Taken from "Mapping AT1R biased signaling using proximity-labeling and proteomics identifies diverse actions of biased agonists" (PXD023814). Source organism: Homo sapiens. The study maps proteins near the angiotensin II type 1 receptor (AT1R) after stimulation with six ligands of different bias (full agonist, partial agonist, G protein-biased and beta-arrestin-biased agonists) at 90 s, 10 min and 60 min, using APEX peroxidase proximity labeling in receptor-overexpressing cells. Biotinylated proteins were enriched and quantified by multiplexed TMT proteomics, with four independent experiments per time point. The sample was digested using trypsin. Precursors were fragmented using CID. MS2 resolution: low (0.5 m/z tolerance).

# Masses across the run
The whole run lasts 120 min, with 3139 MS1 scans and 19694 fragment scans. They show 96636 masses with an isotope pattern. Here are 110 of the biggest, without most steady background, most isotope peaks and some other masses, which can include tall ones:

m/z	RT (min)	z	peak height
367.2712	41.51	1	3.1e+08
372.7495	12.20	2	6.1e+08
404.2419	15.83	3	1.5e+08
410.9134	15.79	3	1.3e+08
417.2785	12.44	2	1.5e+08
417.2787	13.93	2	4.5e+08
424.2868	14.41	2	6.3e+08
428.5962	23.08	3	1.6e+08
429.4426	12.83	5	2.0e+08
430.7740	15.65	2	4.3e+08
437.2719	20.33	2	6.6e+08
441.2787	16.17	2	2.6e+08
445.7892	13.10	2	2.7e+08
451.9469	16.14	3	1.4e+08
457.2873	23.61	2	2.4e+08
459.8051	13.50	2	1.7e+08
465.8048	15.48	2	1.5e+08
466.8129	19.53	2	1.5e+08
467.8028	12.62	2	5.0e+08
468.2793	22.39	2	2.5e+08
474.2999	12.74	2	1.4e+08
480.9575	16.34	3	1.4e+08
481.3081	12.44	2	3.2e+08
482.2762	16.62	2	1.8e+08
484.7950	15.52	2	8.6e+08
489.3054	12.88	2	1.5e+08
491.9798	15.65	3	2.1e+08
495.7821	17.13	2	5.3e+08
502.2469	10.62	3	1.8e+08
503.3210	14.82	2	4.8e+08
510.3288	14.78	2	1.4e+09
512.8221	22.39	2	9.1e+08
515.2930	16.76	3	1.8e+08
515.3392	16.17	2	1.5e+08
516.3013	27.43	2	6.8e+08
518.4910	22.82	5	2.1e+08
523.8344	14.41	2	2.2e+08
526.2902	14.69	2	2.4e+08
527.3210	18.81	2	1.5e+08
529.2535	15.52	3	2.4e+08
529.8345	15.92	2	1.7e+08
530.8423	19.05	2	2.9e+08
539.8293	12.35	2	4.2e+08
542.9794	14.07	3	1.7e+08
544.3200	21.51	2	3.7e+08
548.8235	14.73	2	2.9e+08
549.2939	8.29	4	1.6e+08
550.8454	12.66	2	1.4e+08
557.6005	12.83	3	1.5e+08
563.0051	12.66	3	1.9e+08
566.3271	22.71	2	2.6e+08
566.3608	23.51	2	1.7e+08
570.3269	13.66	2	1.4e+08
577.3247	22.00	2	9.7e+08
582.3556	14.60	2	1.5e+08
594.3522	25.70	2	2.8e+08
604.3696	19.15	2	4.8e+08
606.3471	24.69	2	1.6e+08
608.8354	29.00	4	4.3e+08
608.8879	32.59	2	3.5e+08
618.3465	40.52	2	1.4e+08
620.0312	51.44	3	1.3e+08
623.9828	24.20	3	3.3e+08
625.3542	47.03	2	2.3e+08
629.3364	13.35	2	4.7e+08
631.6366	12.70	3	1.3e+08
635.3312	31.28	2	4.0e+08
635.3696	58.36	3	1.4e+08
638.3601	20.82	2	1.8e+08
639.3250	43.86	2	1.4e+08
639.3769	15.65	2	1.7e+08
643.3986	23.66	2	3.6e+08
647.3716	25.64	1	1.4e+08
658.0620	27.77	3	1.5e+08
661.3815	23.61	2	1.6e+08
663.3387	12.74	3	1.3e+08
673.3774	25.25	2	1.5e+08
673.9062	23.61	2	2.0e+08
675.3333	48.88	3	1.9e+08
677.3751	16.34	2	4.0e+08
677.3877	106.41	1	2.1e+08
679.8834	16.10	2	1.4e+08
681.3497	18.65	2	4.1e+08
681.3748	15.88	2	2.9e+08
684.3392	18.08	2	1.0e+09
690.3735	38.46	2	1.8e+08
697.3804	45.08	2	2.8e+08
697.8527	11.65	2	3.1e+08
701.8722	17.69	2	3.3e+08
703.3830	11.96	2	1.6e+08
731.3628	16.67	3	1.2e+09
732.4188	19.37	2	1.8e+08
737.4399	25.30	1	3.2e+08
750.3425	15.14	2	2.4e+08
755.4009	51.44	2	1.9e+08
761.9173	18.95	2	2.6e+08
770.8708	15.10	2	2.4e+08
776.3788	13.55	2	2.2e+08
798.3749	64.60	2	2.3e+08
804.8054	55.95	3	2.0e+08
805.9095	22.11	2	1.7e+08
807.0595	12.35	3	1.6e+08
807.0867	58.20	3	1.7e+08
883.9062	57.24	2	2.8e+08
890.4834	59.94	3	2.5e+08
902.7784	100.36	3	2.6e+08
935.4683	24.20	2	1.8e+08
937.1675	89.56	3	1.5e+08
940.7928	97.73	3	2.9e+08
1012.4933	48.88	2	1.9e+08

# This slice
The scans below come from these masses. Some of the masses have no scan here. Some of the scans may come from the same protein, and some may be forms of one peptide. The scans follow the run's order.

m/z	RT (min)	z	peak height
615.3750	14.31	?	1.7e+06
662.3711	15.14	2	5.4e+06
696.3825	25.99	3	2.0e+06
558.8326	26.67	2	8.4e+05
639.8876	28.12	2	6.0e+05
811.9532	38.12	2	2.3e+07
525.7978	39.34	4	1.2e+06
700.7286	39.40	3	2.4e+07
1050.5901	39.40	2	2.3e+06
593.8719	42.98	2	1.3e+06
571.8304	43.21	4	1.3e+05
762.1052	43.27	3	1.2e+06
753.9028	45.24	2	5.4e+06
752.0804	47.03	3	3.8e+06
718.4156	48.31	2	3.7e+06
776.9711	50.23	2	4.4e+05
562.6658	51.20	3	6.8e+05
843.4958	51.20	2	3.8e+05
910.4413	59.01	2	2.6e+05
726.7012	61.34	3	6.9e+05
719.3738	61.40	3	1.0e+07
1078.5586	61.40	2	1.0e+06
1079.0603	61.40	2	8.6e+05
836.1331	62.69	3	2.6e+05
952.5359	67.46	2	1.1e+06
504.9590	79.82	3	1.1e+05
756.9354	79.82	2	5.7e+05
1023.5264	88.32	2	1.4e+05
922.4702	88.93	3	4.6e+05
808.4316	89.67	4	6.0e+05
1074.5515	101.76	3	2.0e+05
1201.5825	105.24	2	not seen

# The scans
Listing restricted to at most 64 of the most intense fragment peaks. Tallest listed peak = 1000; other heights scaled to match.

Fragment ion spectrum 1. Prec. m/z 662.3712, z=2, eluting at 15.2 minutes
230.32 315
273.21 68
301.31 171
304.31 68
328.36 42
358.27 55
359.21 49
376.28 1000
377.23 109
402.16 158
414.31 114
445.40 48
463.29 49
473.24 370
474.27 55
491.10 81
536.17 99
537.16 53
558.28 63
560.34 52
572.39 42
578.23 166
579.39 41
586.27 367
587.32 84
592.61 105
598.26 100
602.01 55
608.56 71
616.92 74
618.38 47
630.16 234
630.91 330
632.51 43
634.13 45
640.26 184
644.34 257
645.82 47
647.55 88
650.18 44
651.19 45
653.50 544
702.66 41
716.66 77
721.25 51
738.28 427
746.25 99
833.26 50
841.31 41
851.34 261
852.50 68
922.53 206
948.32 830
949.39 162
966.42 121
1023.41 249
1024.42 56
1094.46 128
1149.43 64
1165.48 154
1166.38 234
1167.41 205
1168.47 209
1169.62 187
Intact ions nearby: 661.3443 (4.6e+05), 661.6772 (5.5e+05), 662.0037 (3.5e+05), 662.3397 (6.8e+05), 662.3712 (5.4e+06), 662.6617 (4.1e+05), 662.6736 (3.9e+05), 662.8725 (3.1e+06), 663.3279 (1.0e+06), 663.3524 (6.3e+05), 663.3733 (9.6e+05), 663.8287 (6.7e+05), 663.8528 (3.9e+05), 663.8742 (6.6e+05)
Fragment ions:
- 376.28: y1 +K[TMT6plex]
- 491.10: y2 +D
- 578.23: y3 +S
- 738.28: y4 +C[Carbamidomethyl]
- 851.34: y5 +I
- 922.53: y6 +A
- 1023.41: y7 +T
- 301.31: b1 +[TMT6plex]-A
- 402.16: b2 +T
- 473.24: b3 +A
- 586.27: b4 +I
- 746.25: b5 +C[Carbamidomethyl]
- 948.32: b7 +SD
- 358.27: y1-H2O
- 721.25: y4-NH3
- 273.21: a1
- 558.28: a4
- 653.50: precursor-H2O++
- 377.23: y1 M+1
- 579.39: y3 M+1
- 587.32: b4 M+1
- 852.50: y5 M+1
- 949.39: b7 M+1
- 1024.42: y7 M+1
Possible identities:
  [TMT6plex]-ATAIC[Carbamidomethyl]SDK[TMT6plex] (prob. 99%)
Source protein: Plasma membrane calcium-transporting ATPase 1 (ATP2B1, P20020) (or a close relative)

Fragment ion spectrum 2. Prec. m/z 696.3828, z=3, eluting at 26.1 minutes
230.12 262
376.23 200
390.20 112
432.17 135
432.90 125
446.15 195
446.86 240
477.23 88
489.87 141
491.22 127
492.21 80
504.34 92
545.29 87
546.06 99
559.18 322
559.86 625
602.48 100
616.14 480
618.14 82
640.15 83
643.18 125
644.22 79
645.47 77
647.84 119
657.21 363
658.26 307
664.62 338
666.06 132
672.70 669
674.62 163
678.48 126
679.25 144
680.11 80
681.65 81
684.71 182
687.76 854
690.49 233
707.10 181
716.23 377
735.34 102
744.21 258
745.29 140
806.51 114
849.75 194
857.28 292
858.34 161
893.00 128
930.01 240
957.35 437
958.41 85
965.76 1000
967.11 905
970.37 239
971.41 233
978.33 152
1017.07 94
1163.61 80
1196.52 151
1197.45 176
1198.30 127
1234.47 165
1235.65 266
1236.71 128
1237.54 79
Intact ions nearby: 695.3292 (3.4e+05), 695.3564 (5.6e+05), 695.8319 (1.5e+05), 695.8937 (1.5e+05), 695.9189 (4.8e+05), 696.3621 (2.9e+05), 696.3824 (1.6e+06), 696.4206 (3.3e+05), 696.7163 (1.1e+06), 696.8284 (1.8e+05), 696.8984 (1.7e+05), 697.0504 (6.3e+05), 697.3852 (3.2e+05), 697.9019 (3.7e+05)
Fragment ions:
- 657.21: y6
- 744.21: y7 +S
- 857.28: y8 +L
- 970.37: y9 +L
- 1196.52: y11 +PE
- 390.20: b1 +[TMT6plex]-C[Carbamidomethyl]
- 446.15: b4++ +SGK[TMT6plex]
- 559.18: b6++ +PE
- 616.14: b7++ +L
- 672.70: b8++ +L
- 716.23: b9++ +S
- 957.35: b14++
- 640.15: y6-NH3
- 690.49: precursor-H2O+++
- 745.29: y7 M+1
- 858.34: y8 M+1
Possible identities:
  [TMT6plex]-C[Carbamidomethyl]SGK[TMT6plex]PELLSPGQAER (prob. 99%)
Source protein: G protein-regulated inducer of neurite outgrowth 1 (GPRIN1, Q7Z2K8)

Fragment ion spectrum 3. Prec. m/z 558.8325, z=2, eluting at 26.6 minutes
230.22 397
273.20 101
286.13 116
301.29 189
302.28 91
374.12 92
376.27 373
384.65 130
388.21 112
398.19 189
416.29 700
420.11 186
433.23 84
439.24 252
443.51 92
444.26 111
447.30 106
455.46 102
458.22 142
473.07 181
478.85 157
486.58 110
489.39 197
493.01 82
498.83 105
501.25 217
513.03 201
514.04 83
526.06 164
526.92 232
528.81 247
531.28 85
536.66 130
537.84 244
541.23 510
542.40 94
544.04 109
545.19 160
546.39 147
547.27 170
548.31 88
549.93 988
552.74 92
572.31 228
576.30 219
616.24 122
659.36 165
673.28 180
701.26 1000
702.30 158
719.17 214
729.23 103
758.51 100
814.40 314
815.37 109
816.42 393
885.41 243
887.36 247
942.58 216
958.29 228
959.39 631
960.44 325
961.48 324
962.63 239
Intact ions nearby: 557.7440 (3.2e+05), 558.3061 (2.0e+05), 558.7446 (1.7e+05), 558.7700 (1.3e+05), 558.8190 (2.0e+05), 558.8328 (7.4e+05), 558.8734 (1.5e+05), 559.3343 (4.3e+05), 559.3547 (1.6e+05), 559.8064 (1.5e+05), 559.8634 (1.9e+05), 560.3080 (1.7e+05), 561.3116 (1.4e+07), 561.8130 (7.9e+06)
Fragment ions:
- 416.29: y4
- 545.19: y5 +E
- 616.24: y6 +A
- 729.23: y7 +L
- 816.42: y8 +S
- 301.29: b1 +[TMT6plex]-A
- 388.21: b2 +S
- 501.25: b3 +L
- 572.31: b4 +A
- 701.26: b5 +E
- 814.40: b6 +I
- 885.41: b7 +A
- 942.58: b8 +G
- 286.13: y3-NH3
- 273.20: a1
- 549.93: precursor-H2O++
- 702.30: b5 M+1
- 815.37: b6 M+1
Possible identities:
  [TMT6plex]-ASLAEIAGR (prob. 99%)
Source protein: Proline-rich transmembrane protein 4 (PRRT4, C9JH25)

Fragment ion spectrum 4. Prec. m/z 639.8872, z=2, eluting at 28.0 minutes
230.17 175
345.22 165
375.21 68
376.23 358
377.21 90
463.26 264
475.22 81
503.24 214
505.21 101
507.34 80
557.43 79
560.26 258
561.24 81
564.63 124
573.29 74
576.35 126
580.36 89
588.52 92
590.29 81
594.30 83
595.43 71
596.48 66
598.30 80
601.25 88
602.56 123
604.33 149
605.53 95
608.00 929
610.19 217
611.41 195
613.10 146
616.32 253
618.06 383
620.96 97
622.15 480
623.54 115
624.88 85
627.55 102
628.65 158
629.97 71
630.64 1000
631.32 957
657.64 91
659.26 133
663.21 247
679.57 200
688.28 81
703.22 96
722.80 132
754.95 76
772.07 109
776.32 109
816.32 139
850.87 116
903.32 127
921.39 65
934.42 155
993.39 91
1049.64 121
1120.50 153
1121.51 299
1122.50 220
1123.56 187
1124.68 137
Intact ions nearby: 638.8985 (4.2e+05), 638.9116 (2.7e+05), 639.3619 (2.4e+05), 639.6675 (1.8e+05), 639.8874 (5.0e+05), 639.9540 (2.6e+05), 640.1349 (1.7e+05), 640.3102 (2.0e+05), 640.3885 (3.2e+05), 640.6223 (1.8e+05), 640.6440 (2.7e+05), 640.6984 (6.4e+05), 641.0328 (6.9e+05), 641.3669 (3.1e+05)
Fragment ions:
- 376.23: y1 +K[TMT6plex]
- 463.26: y2 +S
- 576.35: y3 +L
- 934.42: y7
- 345.22: b1 +[TMT6plex]-D
- 503.24: b3 +GT
- 616.32: b4 +I
- 703.22: b5 +S
- 816.32: b6 +L
- 903.32: b7 +S
- 598.30: b4-H2O
- 475.22: a3
- 630.64: precursor-H2O++
- 377.21: y1 M+1
Possible identities:
  [TMT6plex]-DGTISLSK[TMT6plex] (prob. 99%)
Source protein: Actin remodeling regulator NHS (NHS, Q6T4R5)

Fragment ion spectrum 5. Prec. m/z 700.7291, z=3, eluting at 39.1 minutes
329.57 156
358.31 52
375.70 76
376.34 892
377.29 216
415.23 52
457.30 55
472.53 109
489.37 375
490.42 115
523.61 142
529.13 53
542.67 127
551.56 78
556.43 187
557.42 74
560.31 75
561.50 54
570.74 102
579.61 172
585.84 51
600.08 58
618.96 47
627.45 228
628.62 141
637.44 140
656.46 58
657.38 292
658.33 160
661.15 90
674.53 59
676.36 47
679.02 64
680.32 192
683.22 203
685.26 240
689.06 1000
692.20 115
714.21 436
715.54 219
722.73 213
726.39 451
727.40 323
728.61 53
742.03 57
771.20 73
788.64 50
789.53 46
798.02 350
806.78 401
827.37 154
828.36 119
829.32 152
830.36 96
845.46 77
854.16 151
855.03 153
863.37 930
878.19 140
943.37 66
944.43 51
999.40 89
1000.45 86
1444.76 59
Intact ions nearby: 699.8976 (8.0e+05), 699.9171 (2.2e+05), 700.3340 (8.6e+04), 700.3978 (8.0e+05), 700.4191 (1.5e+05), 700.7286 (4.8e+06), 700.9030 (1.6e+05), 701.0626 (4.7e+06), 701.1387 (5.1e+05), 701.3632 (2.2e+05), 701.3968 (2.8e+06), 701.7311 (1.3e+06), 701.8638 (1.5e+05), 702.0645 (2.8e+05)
Fragment ions:
- 376.34: y1 +K[TMT6plex]
- 489.37: y2 +L
- 560.31: y3 +A
- 657.38: y4 +P
- 714.21: y5 +G
- 829.32: y6 +D
- 415.23: y6++
- 943.37: y7 +N
- 472.53: y7++
- 551.56: y9++ +GT
- 637.44: y11++ +GD
- 457.30: b2 +[TMT6plex]-QV
- 556.43: b3 +V
- 726.39: b5 +AV
- 827.37: b6 +T
- 999.40: b8 +GD
- 579.61: b10++ +GT
- 722.73: b13++ +NDG
- 806.78: b15++ +PA
- 863.37: b16++ +L
- 679.02: y12-H2O++
- 854.16: b16-H2O++
- 627.45: b4 or b11-H2O++
- 377.29: y1 M+1
- 490.42: y2 M+1
- 557.42: b3 M+1
- 658.33: y4 M+1
- 830.36: y6 M+1
- 944.43: y7 M+1
Possible identities:
  [TMT6plex]-QVVAVTGDGTNDGPALK[TMT6plex] (prob. 99%)
Source protein: Plasma membrane calcium-transporting ATPase 1 (ATP2B1, P20020) (or a close relative)

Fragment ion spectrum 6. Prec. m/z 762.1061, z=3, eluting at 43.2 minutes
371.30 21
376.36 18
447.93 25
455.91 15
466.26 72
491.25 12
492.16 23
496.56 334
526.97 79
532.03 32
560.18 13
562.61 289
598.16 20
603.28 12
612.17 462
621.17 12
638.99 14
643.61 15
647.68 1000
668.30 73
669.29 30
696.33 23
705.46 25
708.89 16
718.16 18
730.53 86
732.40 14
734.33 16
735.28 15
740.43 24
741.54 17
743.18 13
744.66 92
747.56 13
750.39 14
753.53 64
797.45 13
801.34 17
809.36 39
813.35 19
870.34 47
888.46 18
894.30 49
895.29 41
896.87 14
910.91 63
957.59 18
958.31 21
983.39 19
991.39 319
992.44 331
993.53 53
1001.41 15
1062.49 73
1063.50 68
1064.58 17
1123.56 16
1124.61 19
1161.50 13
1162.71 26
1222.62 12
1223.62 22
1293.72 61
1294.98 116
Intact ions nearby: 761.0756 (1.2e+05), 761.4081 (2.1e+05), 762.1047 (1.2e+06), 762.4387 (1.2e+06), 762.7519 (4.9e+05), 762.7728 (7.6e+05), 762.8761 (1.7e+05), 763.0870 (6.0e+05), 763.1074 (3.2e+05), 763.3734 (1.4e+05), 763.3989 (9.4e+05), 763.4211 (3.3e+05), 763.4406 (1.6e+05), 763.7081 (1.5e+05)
Fragment ions:
- 371.30: y3 +PVR
- 668.30: y6 +PAE
- 894.30: y8 +PE
- 991.39: y9 +P
- 1062.49: y10 +A
- 526.97: b9++
- 562.61: b10++ +A
- 612.17: b11++ +V
- 1293.72: b12 +A
- 647.68: b12++
- 696.33: b13++ +P
- 744.66: b14++ or y15++
- 669.29: y6 M+1
Possible identities:
  [TMT6plex]-VRPGSALAAAVAPPEPAEPVR (prob. 99%)
Source protein: G protein-regulated inducer of neurite outgrowth 1 (GPRIN1, Q7Z2K8)

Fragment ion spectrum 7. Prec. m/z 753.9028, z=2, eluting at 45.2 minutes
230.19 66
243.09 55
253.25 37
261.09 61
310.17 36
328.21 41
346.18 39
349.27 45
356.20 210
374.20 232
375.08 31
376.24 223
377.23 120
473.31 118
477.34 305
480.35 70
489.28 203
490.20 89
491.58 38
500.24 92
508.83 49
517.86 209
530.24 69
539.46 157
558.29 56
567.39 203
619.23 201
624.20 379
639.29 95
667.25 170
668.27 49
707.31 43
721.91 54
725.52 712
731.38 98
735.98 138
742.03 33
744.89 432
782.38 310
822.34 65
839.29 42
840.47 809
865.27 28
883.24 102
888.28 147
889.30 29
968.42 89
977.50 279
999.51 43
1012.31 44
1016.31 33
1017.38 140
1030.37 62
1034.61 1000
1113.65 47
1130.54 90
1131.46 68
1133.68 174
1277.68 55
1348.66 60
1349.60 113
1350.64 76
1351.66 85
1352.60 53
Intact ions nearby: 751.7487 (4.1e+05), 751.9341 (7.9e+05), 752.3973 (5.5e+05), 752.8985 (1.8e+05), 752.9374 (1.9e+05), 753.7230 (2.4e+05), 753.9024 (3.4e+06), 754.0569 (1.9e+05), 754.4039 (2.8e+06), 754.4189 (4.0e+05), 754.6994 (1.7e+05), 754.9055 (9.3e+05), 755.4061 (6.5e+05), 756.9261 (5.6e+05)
Fragment ions:
- 376.24: y1 +K[TMT6plex]
- 539.46: y2 +Y
- 725.52: y4 +GE
- 888.28: y5 +Y
- 1017.38: y6 +E
- 1130.54: y7 +L
- 619.23: b3 +[TMT6plex]-M[Oxidation]LE
- 782.38: b4 +Y
- 839.29: b5 +G
- 968.42: b6 +E
- 707.31: y4-H2O
- 999.51: y6-H2O
- 500.24: y6-H2O++
- 349.27: a1
- 744.89: precursor-H2O++
- 889.30: y5 M+1
Possible identities:
  [TMT6plex]-M[Oxidation]LEYGEYK[TMT6plex] (prob. 99%)
Source protein: MAGUK p55 subfamily member 4 (MPP4, Q96JB8)

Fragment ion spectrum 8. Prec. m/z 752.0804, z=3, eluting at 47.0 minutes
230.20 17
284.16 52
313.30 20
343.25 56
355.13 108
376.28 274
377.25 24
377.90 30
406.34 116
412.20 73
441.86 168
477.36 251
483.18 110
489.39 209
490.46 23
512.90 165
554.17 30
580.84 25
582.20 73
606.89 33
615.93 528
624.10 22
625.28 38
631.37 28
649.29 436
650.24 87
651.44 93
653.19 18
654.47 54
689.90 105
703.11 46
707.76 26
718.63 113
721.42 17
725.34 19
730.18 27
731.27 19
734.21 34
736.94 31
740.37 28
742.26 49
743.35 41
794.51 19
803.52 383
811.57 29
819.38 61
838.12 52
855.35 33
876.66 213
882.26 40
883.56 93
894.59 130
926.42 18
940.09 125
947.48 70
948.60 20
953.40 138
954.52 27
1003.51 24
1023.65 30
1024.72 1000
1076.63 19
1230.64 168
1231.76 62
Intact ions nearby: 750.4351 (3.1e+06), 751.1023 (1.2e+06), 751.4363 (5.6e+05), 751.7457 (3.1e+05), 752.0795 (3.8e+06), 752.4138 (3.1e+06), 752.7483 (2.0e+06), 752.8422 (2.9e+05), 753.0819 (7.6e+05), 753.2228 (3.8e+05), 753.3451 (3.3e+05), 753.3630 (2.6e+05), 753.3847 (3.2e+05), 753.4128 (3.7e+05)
Fragment ions:
- 376.28: y1 +K[TMT6plex]
- 489.39: y2 +L
- 649.29: y3 +C[Carbamidomethyl]
- 819.38: y5 +AV
- 876.66: y6 +G
- 1076.63: y8 +EA
- 1230.64: y10 +PG
- 615.93: y10++
- 651.44: y11++ +A
- 343.25: b1 +[TMT6plex]-L
- 625.28: b4 +PGQ
- 811.57: b6 +EG
- 406.34: b6++
- 441.86: b7++ +A
- 953.40: b8 +A
- 477.36: b8++
- 1024.72: b9 +A
- 512.90: b9++
- 654.47: b12++ +PGE
- 689.90: b13++ +A
- 718.63: b14++ +G
- 803.52: b16++ +AV
- 883.56: b17++ +C[Carbamidomethyl]
- 940.09: b18++ +L
- 631.37: y3-H2O
- 580.84: b11-H2O++
- 412.20: a2
- 377.25: y1 M+1
- 490.46: y2 M+1
- 650.24: y3 M+1
- 954.52: b8 M+1
- 1231.76: y10 M+1
Possible identities:
  [TMT6plex]-LPGQEGAAAPGEAGAVC[Carbamidomethyl]LK[TMT6plex] (prob. 99%)
Source protein: G protein-regulated inducer of neurite outgrowth 1 (GPRIN1, Q7Z2K8)

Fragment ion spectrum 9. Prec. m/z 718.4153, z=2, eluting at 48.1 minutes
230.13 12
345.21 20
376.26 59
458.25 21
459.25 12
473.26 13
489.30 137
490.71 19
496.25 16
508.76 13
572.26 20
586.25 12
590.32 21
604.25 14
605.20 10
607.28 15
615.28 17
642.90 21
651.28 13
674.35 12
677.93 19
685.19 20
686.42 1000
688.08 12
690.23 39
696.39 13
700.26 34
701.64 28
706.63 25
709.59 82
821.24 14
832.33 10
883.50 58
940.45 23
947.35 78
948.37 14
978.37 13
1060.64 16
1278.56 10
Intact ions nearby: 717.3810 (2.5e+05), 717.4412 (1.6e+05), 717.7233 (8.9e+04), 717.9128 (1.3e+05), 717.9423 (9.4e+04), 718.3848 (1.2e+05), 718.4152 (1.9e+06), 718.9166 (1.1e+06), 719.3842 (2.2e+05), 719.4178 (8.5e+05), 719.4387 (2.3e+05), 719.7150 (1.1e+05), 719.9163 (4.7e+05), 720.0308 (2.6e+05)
Fragment ions:
- 376.26: y1 +K[TMT6plex]
- 489.30: y2 +I
- 458.25: b2 +[TMT6plex]-DL
- 947.35: b6
- 709.59: precursor-H2O++
- 948.37: b6 M+1
Possible identities:
  [TMT6plex]-DLNLM[Oxidation]DIK[TMT6plex] (prob. 50%)
  [TMT6plex]-DLNIM[Oxidation]DIK[TMT6plex] (prob. 50%)
These differ only by I and L, which have the same mass.
Source protein: Ras GTPase-activating-like protein IQGAP1 (IQGAP1, P46940) (or a close relative)

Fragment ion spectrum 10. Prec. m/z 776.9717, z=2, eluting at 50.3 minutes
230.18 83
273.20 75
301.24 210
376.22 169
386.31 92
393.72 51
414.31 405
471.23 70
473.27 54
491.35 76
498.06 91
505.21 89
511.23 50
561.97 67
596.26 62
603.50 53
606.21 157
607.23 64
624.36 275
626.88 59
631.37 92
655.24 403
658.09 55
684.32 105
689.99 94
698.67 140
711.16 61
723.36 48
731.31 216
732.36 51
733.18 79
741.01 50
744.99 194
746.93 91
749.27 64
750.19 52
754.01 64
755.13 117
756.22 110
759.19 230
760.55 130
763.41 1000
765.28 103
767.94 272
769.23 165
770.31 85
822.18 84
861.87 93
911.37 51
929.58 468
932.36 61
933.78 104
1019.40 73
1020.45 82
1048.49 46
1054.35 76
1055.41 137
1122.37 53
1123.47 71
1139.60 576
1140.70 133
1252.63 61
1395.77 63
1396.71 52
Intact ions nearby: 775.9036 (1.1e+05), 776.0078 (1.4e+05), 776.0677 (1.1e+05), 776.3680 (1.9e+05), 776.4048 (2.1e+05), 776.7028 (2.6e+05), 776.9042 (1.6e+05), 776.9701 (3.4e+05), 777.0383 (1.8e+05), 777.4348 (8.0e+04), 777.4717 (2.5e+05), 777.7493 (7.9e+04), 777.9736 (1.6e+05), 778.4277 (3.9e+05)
Fragment ions:
- 376.22: y1 +K[TMT6plex]
- 505.21: y2 +E
- 731.31: y4 +PE
- 929.58: y6 +PT
- 1139.60: y8 +PL
- 1252.63: y9 +L
- 626.88: y9++
- 301.24: b1 +[TMT6plex]-A
- 414.31: b2 +L
- 511.23: b3 +P
- 624.36: b4 +L
- 1048.49: b8
- 911.37: y6-H2O
- 606.21: b4-H2O
- 273.20: a1
- 386.31: a2
- 596.26: a4
- 767.94: precursor-H2O++
- 607.23: b4-H2O M+1
- 732.36: y4 M+1
- 1140.70: y8 M+1
Possible identities:
  [TMT6plex]-ALPLPTPEEK[TMT6plex] (prob. 99%)
Source protein: Actin remodeling regulator NHS (NHS, Q6T4R5)

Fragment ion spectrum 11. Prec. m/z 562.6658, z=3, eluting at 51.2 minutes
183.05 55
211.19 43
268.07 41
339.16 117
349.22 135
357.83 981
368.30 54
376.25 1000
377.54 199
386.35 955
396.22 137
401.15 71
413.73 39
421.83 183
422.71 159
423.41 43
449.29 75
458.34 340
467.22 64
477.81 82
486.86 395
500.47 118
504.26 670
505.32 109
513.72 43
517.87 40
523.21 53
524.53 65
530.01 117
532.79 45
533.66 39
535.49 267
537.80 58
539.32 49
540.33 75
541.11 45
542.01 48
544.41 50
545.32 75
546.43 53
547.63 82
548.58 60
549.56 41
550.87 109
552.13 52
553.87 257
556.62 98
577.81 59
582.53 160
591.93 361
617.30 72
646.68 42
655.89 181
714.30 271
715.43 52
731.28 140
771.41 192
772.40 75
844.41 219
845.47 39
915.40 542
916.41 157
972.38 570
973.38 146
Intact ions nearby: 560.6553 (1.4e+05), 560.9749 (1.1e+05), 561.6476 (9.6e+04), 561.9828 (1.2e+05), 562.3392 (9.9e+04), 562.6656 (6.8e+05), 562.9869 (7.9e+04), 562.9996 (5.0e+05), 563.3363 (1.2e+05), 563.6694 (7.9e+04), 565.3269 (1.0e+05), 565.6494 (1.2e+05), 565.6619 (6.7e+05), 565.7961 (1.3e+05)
Fragment ions:
- 376.25: y1 +K[TMT6plex]
- 504.26: y2 +Q
- 617.30: y3 +L
- 714.30: y4 +P
- 357.83: y4++
- 771.41: y5 +G
- 386.35: y5++
- 421.83: y6++ +A
- 545.32: b3 +[TMT6plex]-LSD
- 731.28: b5 +AD
- 844.41: b6 +L
- 915.40: b7 +A
- 458.34: b7++
- 972.38: b8 +G
- 486.86: b8++
- 535.49: b9++ +P
- 591.93: b10++ +L
- 655.89: b11++ +Q
- 449.29: b7-H2O++
- 477.81: b8-H2O++
- 556.62: precursor-H2O+++
- 505.32: y2 M+1
- 715.43: y4 M+1
- 772.40: y5 M+1
- 845.47: b6 M+1
- 916.41: b7 M+1
- 973.38: b8 M+1
Possible identities:
  [TMT6plex]-LSDADLAGPLQK[TMT6plex] (prob. 99%)
Source protein: Condensin complex subunit 1 (NCAPD2, Q15021)

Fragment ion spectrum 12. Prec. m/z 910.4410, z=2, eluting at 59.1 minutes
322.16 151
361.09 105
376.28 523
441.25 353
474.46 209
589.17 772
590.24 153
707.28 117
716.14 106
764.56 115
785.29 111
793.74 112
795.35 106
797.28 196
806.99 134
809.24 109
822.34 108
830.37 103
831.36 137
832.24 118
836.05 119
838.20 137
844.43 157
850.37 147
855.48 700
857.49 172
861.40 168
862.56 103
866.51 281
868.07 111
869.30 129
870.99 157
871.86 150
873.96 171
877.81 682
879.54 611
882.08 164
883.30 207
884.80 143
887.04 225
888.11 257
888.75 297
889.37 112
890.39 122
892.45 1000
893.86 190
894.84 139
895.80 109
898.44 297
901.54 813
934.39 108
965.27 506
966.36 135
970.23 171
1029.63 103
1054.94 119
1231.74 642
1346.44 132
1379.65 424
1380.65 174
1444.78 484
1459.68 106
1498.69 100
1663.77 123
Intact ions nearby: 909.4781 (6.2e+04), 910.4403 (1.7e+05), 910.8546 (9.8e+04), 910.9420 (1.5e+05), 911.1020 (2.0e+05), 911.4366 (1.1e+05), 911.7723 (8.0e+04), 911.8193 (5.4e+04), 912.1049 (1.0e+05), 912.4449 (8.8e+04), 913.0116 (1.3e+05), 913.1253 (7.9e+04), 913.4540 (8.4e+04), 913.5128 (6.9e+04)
Fragment ions:
- 376.28: y1 +K[TMT6plex]
- 855.48: y5
- 1231.74: y8 +NFD
- 1346.44: y9 +D
- 1459.68: y10 +L
- 361.09: b1 +[TMT6plex]-M
- 474.46: b2 +L
- 589.17: b3 +D
- 850.37: b5 +NF
- 965.27: b6 +D
- 1444.78: b10
- 901.54: precursor-H2O++
- 590.24: b3 M+1
- 966.36: b6 M+1
Possible identities:
  [TMT6plex]-MLDNFDC[Carbamidomethyl]FGDK[TMT6plex] (prob. 99%)
Source protein: Condensin complex subunit 1 (NCAPD2, Q15021)

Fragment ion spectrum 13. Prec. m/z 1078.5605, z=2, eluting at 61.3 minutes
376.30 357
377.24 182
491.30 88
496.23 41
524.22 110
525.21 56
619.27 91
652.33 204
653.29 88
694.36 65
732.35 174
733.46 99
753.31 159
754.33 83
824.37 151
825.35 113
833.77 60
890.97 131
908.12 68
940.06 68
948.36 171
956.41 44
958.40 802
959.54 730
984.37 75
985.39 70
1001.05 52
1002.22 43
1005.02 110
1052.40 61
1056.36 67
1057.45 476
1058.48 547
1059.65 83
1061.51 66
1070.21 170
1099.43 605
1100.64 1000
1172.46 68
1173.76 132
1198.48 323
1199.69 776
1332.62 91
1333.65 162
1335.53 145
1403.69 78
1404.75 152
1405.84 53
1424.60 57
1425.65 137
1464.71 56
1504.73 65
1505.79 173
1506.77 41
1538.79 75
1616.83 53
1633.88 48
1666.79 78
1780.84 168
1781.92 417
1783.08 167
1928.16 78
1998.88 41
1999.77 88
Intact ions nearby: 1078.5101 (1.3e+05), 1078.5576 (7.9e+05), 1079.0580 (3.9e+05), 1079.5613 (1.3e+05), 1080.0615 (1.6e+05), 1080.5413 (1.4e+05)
Fragment ions:
- 376.30: y1 +K[TMT6plex]
- 491.30: y2 +D
- 619.27: y3 +Q
- 732.35: y4 +L
- 958.40: y6 +PE
- 1057.45: y7 +V
- 1172.46: y8 +D
- 1332.62: y9 +C[Carbamidomethyl]
- 1403.69: y10 +A
- 1504.73: y11 +T
- 524.22: b2 +[TMT6plex]-FF
- 652.33: b3 +Q
- 753.31: b4 +T
- 824.37: b5 +A
- 984.37: b6 +C[Carbamidomethyl]
- 1099.43: b7 +D
- 1198.48: b8 +V
- 1424.60: b10 +PE
- 1780.84: b13 +LQD
- 496.23: a2
- 956.41: a6
- 653.29: b3 M+1
- 733.46: y4 M+1
- 754.33: b4 M+1
Possible identities:
  [TMT6plex]-FFQTAC[Carbamidomethyl]DVPELQDK[TMT6plex] (prob. 99%)
Source protein: Ras GTPase-activating-like protein IQGAP1 (IQGAP1, P46940)

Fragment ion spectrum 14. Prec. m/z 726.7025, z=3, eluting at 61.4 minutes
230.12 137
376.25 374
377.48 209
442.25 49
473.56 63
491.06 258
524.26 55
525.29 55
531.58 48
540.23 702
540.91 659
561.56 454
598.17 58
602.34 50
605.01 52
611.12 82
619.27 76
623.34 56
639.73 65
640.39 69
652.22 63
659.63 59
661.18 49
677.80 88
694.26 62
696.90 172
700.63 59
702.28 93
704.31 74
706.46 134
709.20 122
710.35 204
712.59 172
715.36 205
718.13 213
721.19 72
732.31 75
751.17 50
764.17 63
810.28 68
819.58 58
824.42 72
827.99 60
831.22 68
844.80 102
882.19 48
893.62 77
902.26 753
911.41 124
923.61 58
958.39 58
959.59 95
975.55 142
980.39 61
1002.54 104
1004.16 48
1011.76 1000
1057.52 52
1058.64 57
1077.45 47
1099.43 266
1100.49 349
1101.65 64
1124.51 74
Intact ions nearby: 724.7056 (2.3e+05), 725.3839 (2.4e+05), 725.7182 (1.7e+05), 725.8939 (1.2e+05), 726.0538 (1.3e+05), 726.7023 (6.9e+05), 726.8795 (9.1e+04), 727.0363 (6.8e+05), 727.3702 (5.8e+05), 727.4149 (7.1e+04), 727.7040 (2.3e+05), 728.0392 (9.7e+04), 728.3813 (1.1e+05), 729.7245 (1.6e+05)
Relative to scan 13, this peptide measures about 21.98 Da heavier. Shared peaks include that scan's b2, b3, b5, b7, y1, y3 and y4. Moved by the same mass: that scan's y6 to 980.39.
Fragment ions:
- 376.25: y1 +K[TMT6plex]
- 619.27: y3 +QD
- 732.31: y4 +L
- 442.25: y5++ +E[Cation:Na]
- 980.39: y6 +P
- 540.23: y7++ +V
- 677.80: y9++ +C[Carbamidomethyl]D
- 827.99: y12++ +QTA
- 524.26: b2 +[TMT6plex]-FF
- 652.22: b3 +Q
- 824.42: b5 +TA
- 1099.43: b7 +C[Carbamidomethyl]D
- 844.80: b12++
- 902.26: b13++ +D
- 602.34: y3-NH3
- 491.06: y2 or y6++
Possible identities:
  [TMT6plex]-FFQTAC[Carbamidomethyl]DVPELQDK[TMT6plex] + a sodium ion in place of a proton (+21.982 Da) (site open) (prob. 90%)
Source protein: Ras GTPase-activating-like protein IQGAP1 (IQGAP1, P46940)

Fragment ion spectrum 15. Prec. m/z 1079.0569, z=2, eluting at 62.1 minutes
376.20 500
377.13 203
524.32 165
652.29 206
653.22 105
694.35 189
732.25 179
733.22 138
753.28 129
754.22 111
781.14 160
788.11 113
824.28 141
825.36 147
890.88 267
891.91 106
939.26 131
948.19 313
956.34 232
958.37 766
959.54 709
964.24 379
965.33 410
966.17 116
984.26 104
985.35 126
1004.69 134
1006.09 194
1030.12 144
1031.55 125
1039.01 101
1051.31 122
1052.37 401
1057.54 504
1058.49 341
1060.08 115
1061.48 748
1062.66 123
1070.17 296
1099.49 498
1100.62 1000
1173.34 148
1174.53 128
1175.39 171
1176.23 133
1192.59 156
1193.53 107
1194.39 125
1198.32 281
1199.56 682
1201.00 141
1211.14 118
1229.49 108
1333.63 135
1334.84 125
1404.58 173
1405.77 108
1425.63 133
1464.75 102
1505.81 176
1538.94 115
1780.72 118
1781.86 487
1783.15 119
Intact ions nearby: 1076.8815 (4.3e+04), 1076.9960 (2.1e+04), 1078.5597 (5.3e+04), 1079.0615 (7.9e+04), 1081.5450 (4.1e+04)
Fragment ions: -
Possible identities: no confident match

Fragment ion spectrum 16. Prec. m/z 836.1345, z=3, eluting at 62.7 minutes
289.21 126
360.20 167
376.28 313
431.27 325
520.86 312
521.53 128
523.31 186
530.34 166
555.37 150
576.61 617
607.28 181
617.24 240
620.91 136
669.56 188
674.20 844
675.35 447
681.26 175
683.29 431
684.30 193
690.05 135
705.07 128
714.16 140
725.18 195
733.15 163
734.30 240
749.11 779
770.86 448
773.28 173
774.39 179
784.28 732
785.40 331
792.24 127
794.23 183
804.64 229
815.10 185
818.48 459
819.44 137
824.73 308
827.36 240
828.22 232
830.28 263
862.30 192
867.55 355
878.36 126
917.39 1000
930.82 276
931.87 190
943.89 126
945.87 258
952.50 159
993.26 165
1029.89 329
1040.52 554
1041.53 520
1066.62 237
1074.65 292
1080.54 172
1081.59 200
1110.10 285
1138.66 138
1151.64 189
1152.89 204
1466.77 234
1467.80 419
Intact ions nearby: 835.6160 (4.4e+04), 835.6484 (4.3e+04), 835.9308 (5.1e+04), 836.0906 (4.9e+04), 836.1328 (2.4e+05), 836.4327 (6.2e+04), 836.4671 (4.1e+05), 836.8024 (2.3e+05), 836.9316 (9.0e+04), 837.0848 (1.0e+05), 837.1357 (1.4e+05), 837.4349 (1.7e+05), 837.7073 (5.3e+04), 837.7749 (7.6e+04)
Fragment ions:
- 289.21: y3 +GGR
- 360.20: y4 +A
- 431.27: y5 +A
- 530.34: y6 +V
- 617.24: y7 +S
- 674.20: y8 +G
- 773.28: y9 +V
- 830.28: y10 +G
- 1040.52: y12 +PL
- 520.86: y12++
- 714.16: y16++
- 862.30: y19++ +PAQ
- 555.37: b3 +[TMT6plex]-VLL
- 683.29: b4 +Q
- 784.28: b5 +T
- 952.50: b7 +PA
- 1080.54: b8 +Q
- 1151.64: b9 +A
- 1466.77: b12 +GEE
- 734.30: b12++
- 867.55: b15++ +PLG
- 917.39: b16++ +V
- 945.87: b17++ +G
- 675.35: y8 M+1
- 684.30: b4 M+1
- 785.40: b5 M+1
Possible identities:
  [TMT6plex]-VLLQTPAQAGEEPLGVGSVAAGGR (prob. 99%)
Source protein: Histidine--tRNA ligase, cytoplasmic (HARS1, P12081)

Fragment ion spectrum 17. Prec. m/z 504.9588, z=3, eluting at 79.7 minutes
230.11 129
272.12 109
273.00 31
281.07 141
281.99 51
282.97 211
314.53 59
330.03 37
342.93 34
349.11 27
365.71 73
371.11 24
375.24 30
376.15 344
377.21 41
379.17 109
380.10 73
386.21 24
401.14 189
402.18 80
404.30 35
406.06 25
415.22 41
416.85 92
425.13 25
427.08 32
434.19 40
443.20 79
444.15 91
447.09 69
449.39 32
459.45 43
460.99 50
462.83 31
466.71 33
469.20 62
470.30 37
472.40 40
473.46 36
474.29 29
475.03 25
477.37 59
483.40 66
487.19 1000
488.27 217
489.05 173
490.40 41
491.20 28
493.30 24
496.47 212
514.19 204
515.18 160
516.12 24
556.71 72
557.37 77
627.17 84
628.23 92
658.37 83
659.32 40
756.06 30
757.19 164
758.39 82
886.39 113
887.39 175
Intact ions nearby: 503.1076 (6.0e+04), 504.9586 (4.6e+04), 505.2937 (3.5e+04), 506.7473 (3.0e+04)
Fragment ions:
- 272.12: y2 +PR
- 401.14: y3 +E
- 514.19: y4 +I
- 627.17: y5 +I
- 658.37: b3 +[TMT6plex]-LEW
- 886.39: b5 +VE
- 556.71: b7++ +II
- 379.17: y6++ or b4++
- 444.15: b5++ or a2
- 659.32: b3 M+1
Possible identities:
  [TMT6plex]-LEWVEIIEPR (prob. 99%)
Source protein: Rho GTPase-activating protein 39 (ARHGAP39, Q9C0H5)

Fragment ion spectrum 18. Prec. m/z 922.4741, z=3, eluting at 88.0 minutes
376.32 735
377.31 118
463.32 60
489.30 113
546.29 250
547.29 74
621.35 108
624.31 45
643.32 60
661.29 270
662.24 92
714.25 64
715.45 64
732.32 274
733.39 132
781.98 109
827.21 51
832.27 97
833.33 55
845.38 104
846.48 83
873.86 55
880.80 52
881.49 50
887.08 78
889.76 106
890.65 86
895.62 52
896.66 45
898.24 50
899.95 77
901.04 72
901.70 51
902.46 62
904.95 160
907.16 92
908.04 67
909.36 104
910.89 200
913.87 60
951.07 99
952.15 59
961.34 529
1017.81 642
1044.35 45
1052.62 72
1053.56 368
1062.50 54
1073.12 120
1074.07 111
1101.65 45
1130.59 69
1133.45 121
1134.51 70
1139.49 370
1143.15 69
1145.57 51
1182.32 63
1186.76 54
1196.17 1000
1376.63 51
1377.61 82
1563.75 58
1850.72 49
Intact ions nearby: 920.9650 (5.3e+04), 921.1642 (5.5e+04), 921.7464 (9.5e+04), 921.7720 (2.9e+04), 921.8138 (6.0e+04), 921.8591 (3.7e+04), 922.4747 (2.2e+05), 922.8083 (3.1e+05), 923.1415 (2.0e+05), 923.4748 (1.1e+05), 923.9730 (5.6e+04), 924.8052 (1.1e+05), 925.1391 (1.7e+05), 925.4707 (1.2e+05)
Fragment ions:
- 376.32: y1 +K[TMT6plex]
- 489.30: y2 +I
- 546.29: y3 +G
- 661.29: y4 +D
- 732.32: y5 +A
- 845.38: y6 +L
- 832.27: b5
- 1133.45: b8 +SDV
- 1376.63: b10 +DQ
- 781.98: b11++ +W
- 889.76: b13++ +DT
- 961.34: b15++ +AA
- 1017.81: b16++ +L
- 1139.49: b19++ +ADG
- 643.32: y4-H2O
- 714.25: y5-H2O
- 880.80: b13-H2O++
- 1101.65: b18-H2O++
- 377.31: y1 M+1
- 547.29: y3 M+1
- 662.24: y4 M+1
- 733.39: y5 M+1
- 833.33: b5 M+1
- 1134.51: b8 M+1
Possible identities:
  [TMT6plex]-TDWSLSDVDQWDTAALADGIK[TMT6plex] (prob. 90%)
Source protein: Phosphatidylinositol 3-kinase regulatory subunit beta (PIK3R2, O00459)

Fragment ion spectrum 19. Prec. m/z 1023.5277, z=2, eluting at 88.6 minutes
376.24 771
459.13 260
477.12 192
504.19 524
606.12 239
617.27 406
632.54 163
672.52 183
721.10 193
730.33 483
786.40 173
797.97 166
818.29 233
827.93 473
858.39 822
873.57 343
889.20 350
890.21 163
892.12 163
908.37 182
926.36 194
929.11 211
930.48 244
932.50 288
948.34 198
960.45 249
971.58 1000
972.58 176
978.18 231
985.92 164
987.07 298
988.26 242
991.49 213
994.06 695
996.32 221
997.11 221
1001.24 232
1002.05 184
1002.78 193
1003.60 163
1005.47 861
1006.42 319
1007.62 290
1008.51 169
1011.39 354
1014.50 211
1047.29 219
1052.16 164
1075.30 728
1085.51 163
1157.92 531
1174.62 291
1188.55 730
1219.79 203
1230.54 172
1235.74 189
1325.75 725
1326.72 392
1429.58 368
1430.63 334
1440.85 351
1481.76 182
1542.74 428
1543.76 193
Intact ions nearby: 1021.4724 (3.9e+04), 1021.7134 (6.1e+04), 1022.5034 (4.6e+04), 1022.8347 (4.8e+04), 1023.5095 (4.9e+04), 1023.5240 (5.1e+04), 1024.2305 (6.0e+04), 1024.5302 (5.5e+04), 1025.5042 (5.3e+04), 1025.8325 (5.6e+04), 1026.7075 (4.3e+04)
Fragment ions:
- 376.24: y1 +K[TMT6plex]
- 504.19: y2 +Q
- 617.27: y3 +L
- 730.33: y4 +L
- 858.39: y5 +Q
- 971.58: y6 +L
- 1157.92: y7 +W
- 1325.75: y9 +PA
- 1440.85: y10 +D
- 929.11: y14++
- 477.12: b4
- 606.12: b5 +E
- 721.10: b6 +D
- 818.29: b7 +P
- 889.20: b8 +A
- 1075.30: b9 +W
- 1188.55: b10 +L
- 1429.58: b12 +QL
- 1542.74: b13 +L
- 459.13: b4-H2O
- 1014.50: precursor-H2O++
- 890.21: b8 M+1
- 972.58: y6 M+1
- 1326.72: y9 M+1
- 1430.63: b12 M+1
- 1543.76: b13 M+1
Possible identities:
  [Acetyl]-M[Oxidation]DTAEDPAWLQLLQK[TMT6plex] (prob. 99%)
Source protein: G protein-regulated inducer of neurite outgrowth 1 (GPRIN1, Q7Z2K8)

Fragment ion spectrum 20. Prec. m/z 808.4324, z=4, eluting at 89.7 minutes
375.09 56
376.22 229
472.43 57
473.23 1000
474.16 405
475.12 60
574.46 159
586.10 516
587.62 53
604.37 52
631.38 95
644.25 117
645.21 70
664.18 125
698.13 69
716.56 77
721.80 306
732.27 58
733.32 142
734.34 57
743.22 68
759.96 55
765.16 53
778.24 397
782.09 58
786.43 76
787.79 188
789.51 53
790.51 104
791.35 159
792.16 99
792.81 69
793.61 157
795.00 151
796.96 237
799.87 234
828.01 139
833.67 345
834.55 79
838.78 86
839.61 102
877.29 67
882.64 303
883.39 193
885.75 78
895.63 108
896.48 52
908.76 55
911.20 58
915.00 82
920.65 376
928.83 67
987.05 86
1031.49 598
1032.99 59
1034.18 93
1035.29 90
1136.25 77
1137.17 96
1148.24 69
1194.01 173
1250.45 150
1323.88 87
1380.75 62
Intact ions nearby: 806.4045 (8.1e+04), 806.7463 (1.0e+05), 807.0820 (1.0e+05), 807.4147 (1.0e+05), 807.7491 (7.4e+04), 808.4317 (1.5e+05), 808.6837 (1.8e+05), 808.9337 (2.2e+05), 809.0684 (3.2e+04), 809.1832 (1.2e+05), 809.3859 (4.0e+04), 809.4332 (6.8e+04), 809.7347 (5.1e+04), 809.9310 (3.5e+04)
Fragment ions:
- 376.22: y1 +K[TMT6plex]
- 473.23: y2 +P
- 733.32: y4 +M[Oxidation]I
- 721.80: y10++
- 778.24: y11++ +L
- 799.87: y19+++
- 574.46: b8++
- 789.51: b12++
- 838.78: b13++ +V
- 895.63: b14++ +L
- 1031.49: b16++ +DR
- 1136.25: b18++ +PL
- 604.37: a3
- 586.10: y3 or y8++
- 1034.18: b7 or y16-NH3++
- 474.16: y2 M+1
- 734.34: y4 M+1
Possible identities:
  [TMT6plex]-IC[Carbamidomethyl]EDSAEILDSDVLDRPLNIM[Oxidation]IPK[TMT6plex] (prob. 99%)
Source protein: Transportin-1 (TNPO1, Q92973)

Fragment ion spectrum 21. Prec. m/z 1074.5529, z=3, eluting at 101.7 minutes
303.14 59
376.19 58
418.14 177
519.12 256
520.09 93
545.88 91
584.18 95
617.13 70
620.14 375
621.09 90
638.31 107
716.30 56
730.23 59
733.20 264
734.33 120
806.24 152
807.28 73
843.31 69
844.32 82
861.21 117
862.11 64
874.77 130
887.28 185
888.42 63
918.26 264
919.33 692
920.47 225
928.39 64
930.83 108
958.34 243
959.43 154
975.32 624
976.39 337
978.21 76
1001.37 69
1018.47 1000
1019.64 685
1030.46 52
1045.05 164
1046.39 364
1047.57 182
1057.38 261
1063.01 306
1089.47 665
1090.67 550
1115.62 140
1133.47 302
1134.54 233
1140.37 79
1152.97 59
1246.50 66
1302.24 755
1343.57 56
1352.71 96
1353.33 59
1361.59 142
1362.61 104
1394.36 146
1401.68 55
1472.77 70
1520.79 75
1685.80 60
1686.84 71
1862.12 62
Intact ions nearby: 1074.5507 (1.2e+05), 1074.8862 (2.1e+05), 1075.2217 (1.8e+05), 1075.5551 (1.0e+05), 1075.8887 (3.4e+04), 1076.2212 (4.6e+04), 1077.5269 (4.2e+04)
Fragment ions:
- 303.14: y2 +QR
- 418.14: y3 +D
- 519.12: y4 +T
- 620.14: y5 +T
- 733.20: y6 +L
- 861.21: y7 +Q
- 918.26: y8 +G
- 975.32: y9 +G
- 1046.39: y10 +A
- 1133.47: y11 +S
- 1246.50: y12 +L
- 1361.59: y13 +D
- 638.31: b3 +[TMT6plex]-YMN
- 806.24: b5 +PA
- 919.33: b6 +I
- 1089.47: b8 +VA
- 874.77: b14++
- 930.83: b15++ +I
- 1045.05: b17++ +DL
- 1152.97: b20++ +SAG
- 716.30: y6-NH3
- 844.32: y7-NH3
- 958.34: y9-NH3
- 1685.80: y16-NH3
- 1001.37: b7-NH3
- 1018.47: b7 or y19++
- 520.09: y4 M+1
- 621.09: y5 M+1
- 734.33: y6 M+1
- 807.28: b5 M+1
- 862.11: y7 M+1
- 920.47: b6 M+1
- 959.43: y9-NH3 M+1
- 976.39: y9 M+1
- 1047.57: y10 M+1
- 1090.67: b8 M+1
- 1134.54: y11 M+1
- 1362.61: y13 M+1
- 1686.84: y16-NH3 M+1
Possible identities:
  [TMT6plex]-YMNPAIVAPDAFDIIDLSAGGQLTTDQR (prob. 99%)
Source protein: Ras GTPase-activating-like protein IQGAP1 (IQGAP1, P46940)

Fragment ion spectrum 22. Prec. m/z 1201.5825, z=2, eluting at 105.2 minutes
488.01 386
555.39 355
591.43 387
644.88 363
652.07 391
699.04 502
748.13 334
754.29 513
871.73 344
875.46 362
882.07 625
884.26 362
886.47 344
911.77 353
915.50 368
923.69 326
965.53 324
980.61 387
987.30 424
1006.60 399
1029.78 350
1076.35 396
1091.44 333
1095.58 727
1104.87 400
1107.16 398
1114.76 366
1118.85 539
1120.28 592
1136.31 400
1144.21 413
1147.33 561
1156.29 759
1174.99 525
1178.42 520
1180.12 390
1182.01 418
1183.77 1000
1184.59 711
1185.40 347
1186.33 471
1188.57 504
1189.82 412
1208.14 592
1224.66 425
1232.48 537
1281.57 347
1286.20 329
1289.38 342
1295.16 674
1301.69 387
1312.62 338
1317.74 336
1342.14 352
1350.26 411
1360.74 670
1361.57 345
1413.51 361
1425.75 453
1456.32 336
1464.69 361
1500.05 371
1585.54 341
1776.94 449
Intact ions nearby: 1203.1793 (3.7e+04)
Fragment ions: -
Possible identities: no peptide assigned

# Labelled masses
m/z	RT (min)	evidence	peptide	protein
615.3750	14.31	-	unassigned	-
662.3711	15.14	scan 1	[TMT6plex]-ATAIC[Carbamidomethyl]SDK[TMT6plex]	ATP2B1 (or a close relative)
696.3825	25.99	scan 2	[TMT6plex]-C[Carbamidomethyl]SGK[TMT6plex]PELLSPGQAER	GPRIN1
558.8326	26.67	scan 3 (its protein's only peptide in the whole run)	[TMT6plex]-ASLAEIAGR	PRRT4 (rests on one peptide)
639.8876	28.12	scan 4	[TMT6plex]-DGTISLSK[TMT6plex]	NHS
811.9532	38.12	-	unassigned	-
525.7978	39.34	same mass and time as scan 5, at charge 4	[TMT6plex]-QVVAVTGDGTNDGPALK[TMT6plex]	ATP2B1 (or a close relative)
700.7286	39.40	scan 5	[TMT6plex]-QVVAVTGDGTNDGPALK[TMT6plex]	ATP2B1 (or a close relative)
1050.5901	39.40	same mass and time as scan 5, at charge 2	[TMT6plex]-QVVAVTGDGTNDGPALK[TMT6plex]	ATP2B1 (or a close relative)
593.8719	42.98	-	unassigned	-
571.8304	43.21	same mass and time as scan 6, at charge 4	[TMT6plex]-VRPGSALAAAVAPPEPAEPVR	GPRIN1
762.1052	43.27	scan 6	[TMT6plex]-VRPGSALAAAVAPPEPAEPVR	GPRIN1
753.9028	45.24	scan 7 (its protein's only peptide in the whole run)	[TMT6plex]-M[Oxidation]LEYGEYK[TMT6plex]	MPP4 (rests on one peptide)
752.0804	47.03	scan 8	[TMT6plex]-LPGQEGAAAPGEAGAVC[Carbamidomethyl]LK[TMT6plex]	GPRIN1
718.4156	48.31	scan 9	[TMT6plex]-DLNLM[Oxidation]DIK[TMT6plex] (I or L uncertain)	IQGAP1 (or a close relative)
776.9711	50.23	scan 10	[TMT6plex]-ALPLPTPEEK[TMT6plex]	NHS
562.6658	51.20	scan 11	[TMT6plex]-LSDADLAGPLQK[TMT6plex]	NCAPD2
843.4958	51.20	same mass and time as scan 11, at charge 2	[TMT6plex]-LSDADLAGPLQK[TMT6plex]	NCAPD2
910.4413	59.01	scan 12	[TMT6plex]-MLDNFDC[Carbamidomethyl]FGDK[TMT6plex]	NCAPD2
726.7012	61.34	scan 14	[TMT6plex]-FFQTAC[Carbamidomethyl]DVPELQDK[TMT6plex] with a sodium ion in place of a proton (+21.982 Da); the site is not settled	IQGAP1
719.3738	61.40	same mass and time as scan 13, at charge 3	[TMT6plex]-FFQTAC[Carbamidomethyl]DVPELQDK[TMT6plex]	IQGAP1
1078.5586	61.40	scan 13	[TMT6plex]-FFQTAC[Carbamidomethyl]DVPELQDK[TMT6plex]	IQGAP1
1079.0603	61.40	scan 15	unassigned	-
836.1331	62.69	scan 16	[TMT6plex]-VLLQTPAQAGEEPLGVGSVAAGGR	HARS1
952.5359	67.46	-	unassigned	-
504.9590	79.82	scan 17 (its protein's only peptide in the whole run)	[TMT6plex]-LEWVEIIEPR	ARHGAP39 (rests on one peptide)
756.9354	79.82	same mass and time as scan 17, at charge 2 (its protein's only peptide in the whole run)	[TMT6plex]-LEWVEIIEPR	ARHGAP39 (rests on one peptide)
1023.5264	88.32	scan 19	[Acetyl]-M[Oxidation]DTAEDPAWLQLLQK[TMT6plex]	GPRIN1
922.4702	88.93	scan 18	[TMT6plex]-TDWSLSDVDQWDTAALADGIK[TMT6plex]	PIK3R2
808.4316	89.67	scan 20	[TMT6plex]-IC[Carbamidomethyl]EDSAEILDSDVLDRPLNIM[Oxidation]IPK[TMT6plex]	TNPO1
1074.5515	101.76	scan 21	[TMT6plex]-YMNPAIVAPDAFDIIDLSAGGQLTTDQR	IQGAP1
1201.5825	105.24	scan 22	unassigned	-

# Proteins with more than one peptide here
- Scans 1 and 5: 2 peptides of Plasma membrane calcium-transporting ATPase 1 (ATP2B1, P20020). These scans cover residues 469-476 and 790-806 of its 1220 residues. Each could also come from a close relative.
- Scans 2, 6, 8 and 19: 4 peptides of G protein-regulated inducer of neurite outgrowth 1 (GPRIN1, Q7Z2K8). These scans cover residues 1-15, 428-442, 642-660 and 891-911 of its 1008 residues.
- Scans 4 and 10: 2 peptides of Actin remodeling regulator NHS (NHS, Q6T4R5). These scans cover residues 342-351 and 1070-1077 of its 1651 residues.
- Scans 9, 13, 14 and 21: 3 peptides of Ras GTPase-activating-like protein IQGAP1 (IQGAP1, P46940). These scans cover residues 909-916, 1195-1222 and 1265-1278 of its 1657 residues. 1 of the peptides could also come from a close relative.
- Scans 11 and 12: 2 peptides of Condensin complex subunit 1 (NCAPD2, Q15021). These scans cover residues 441-452 and 1243-1253 of its 1401 residues.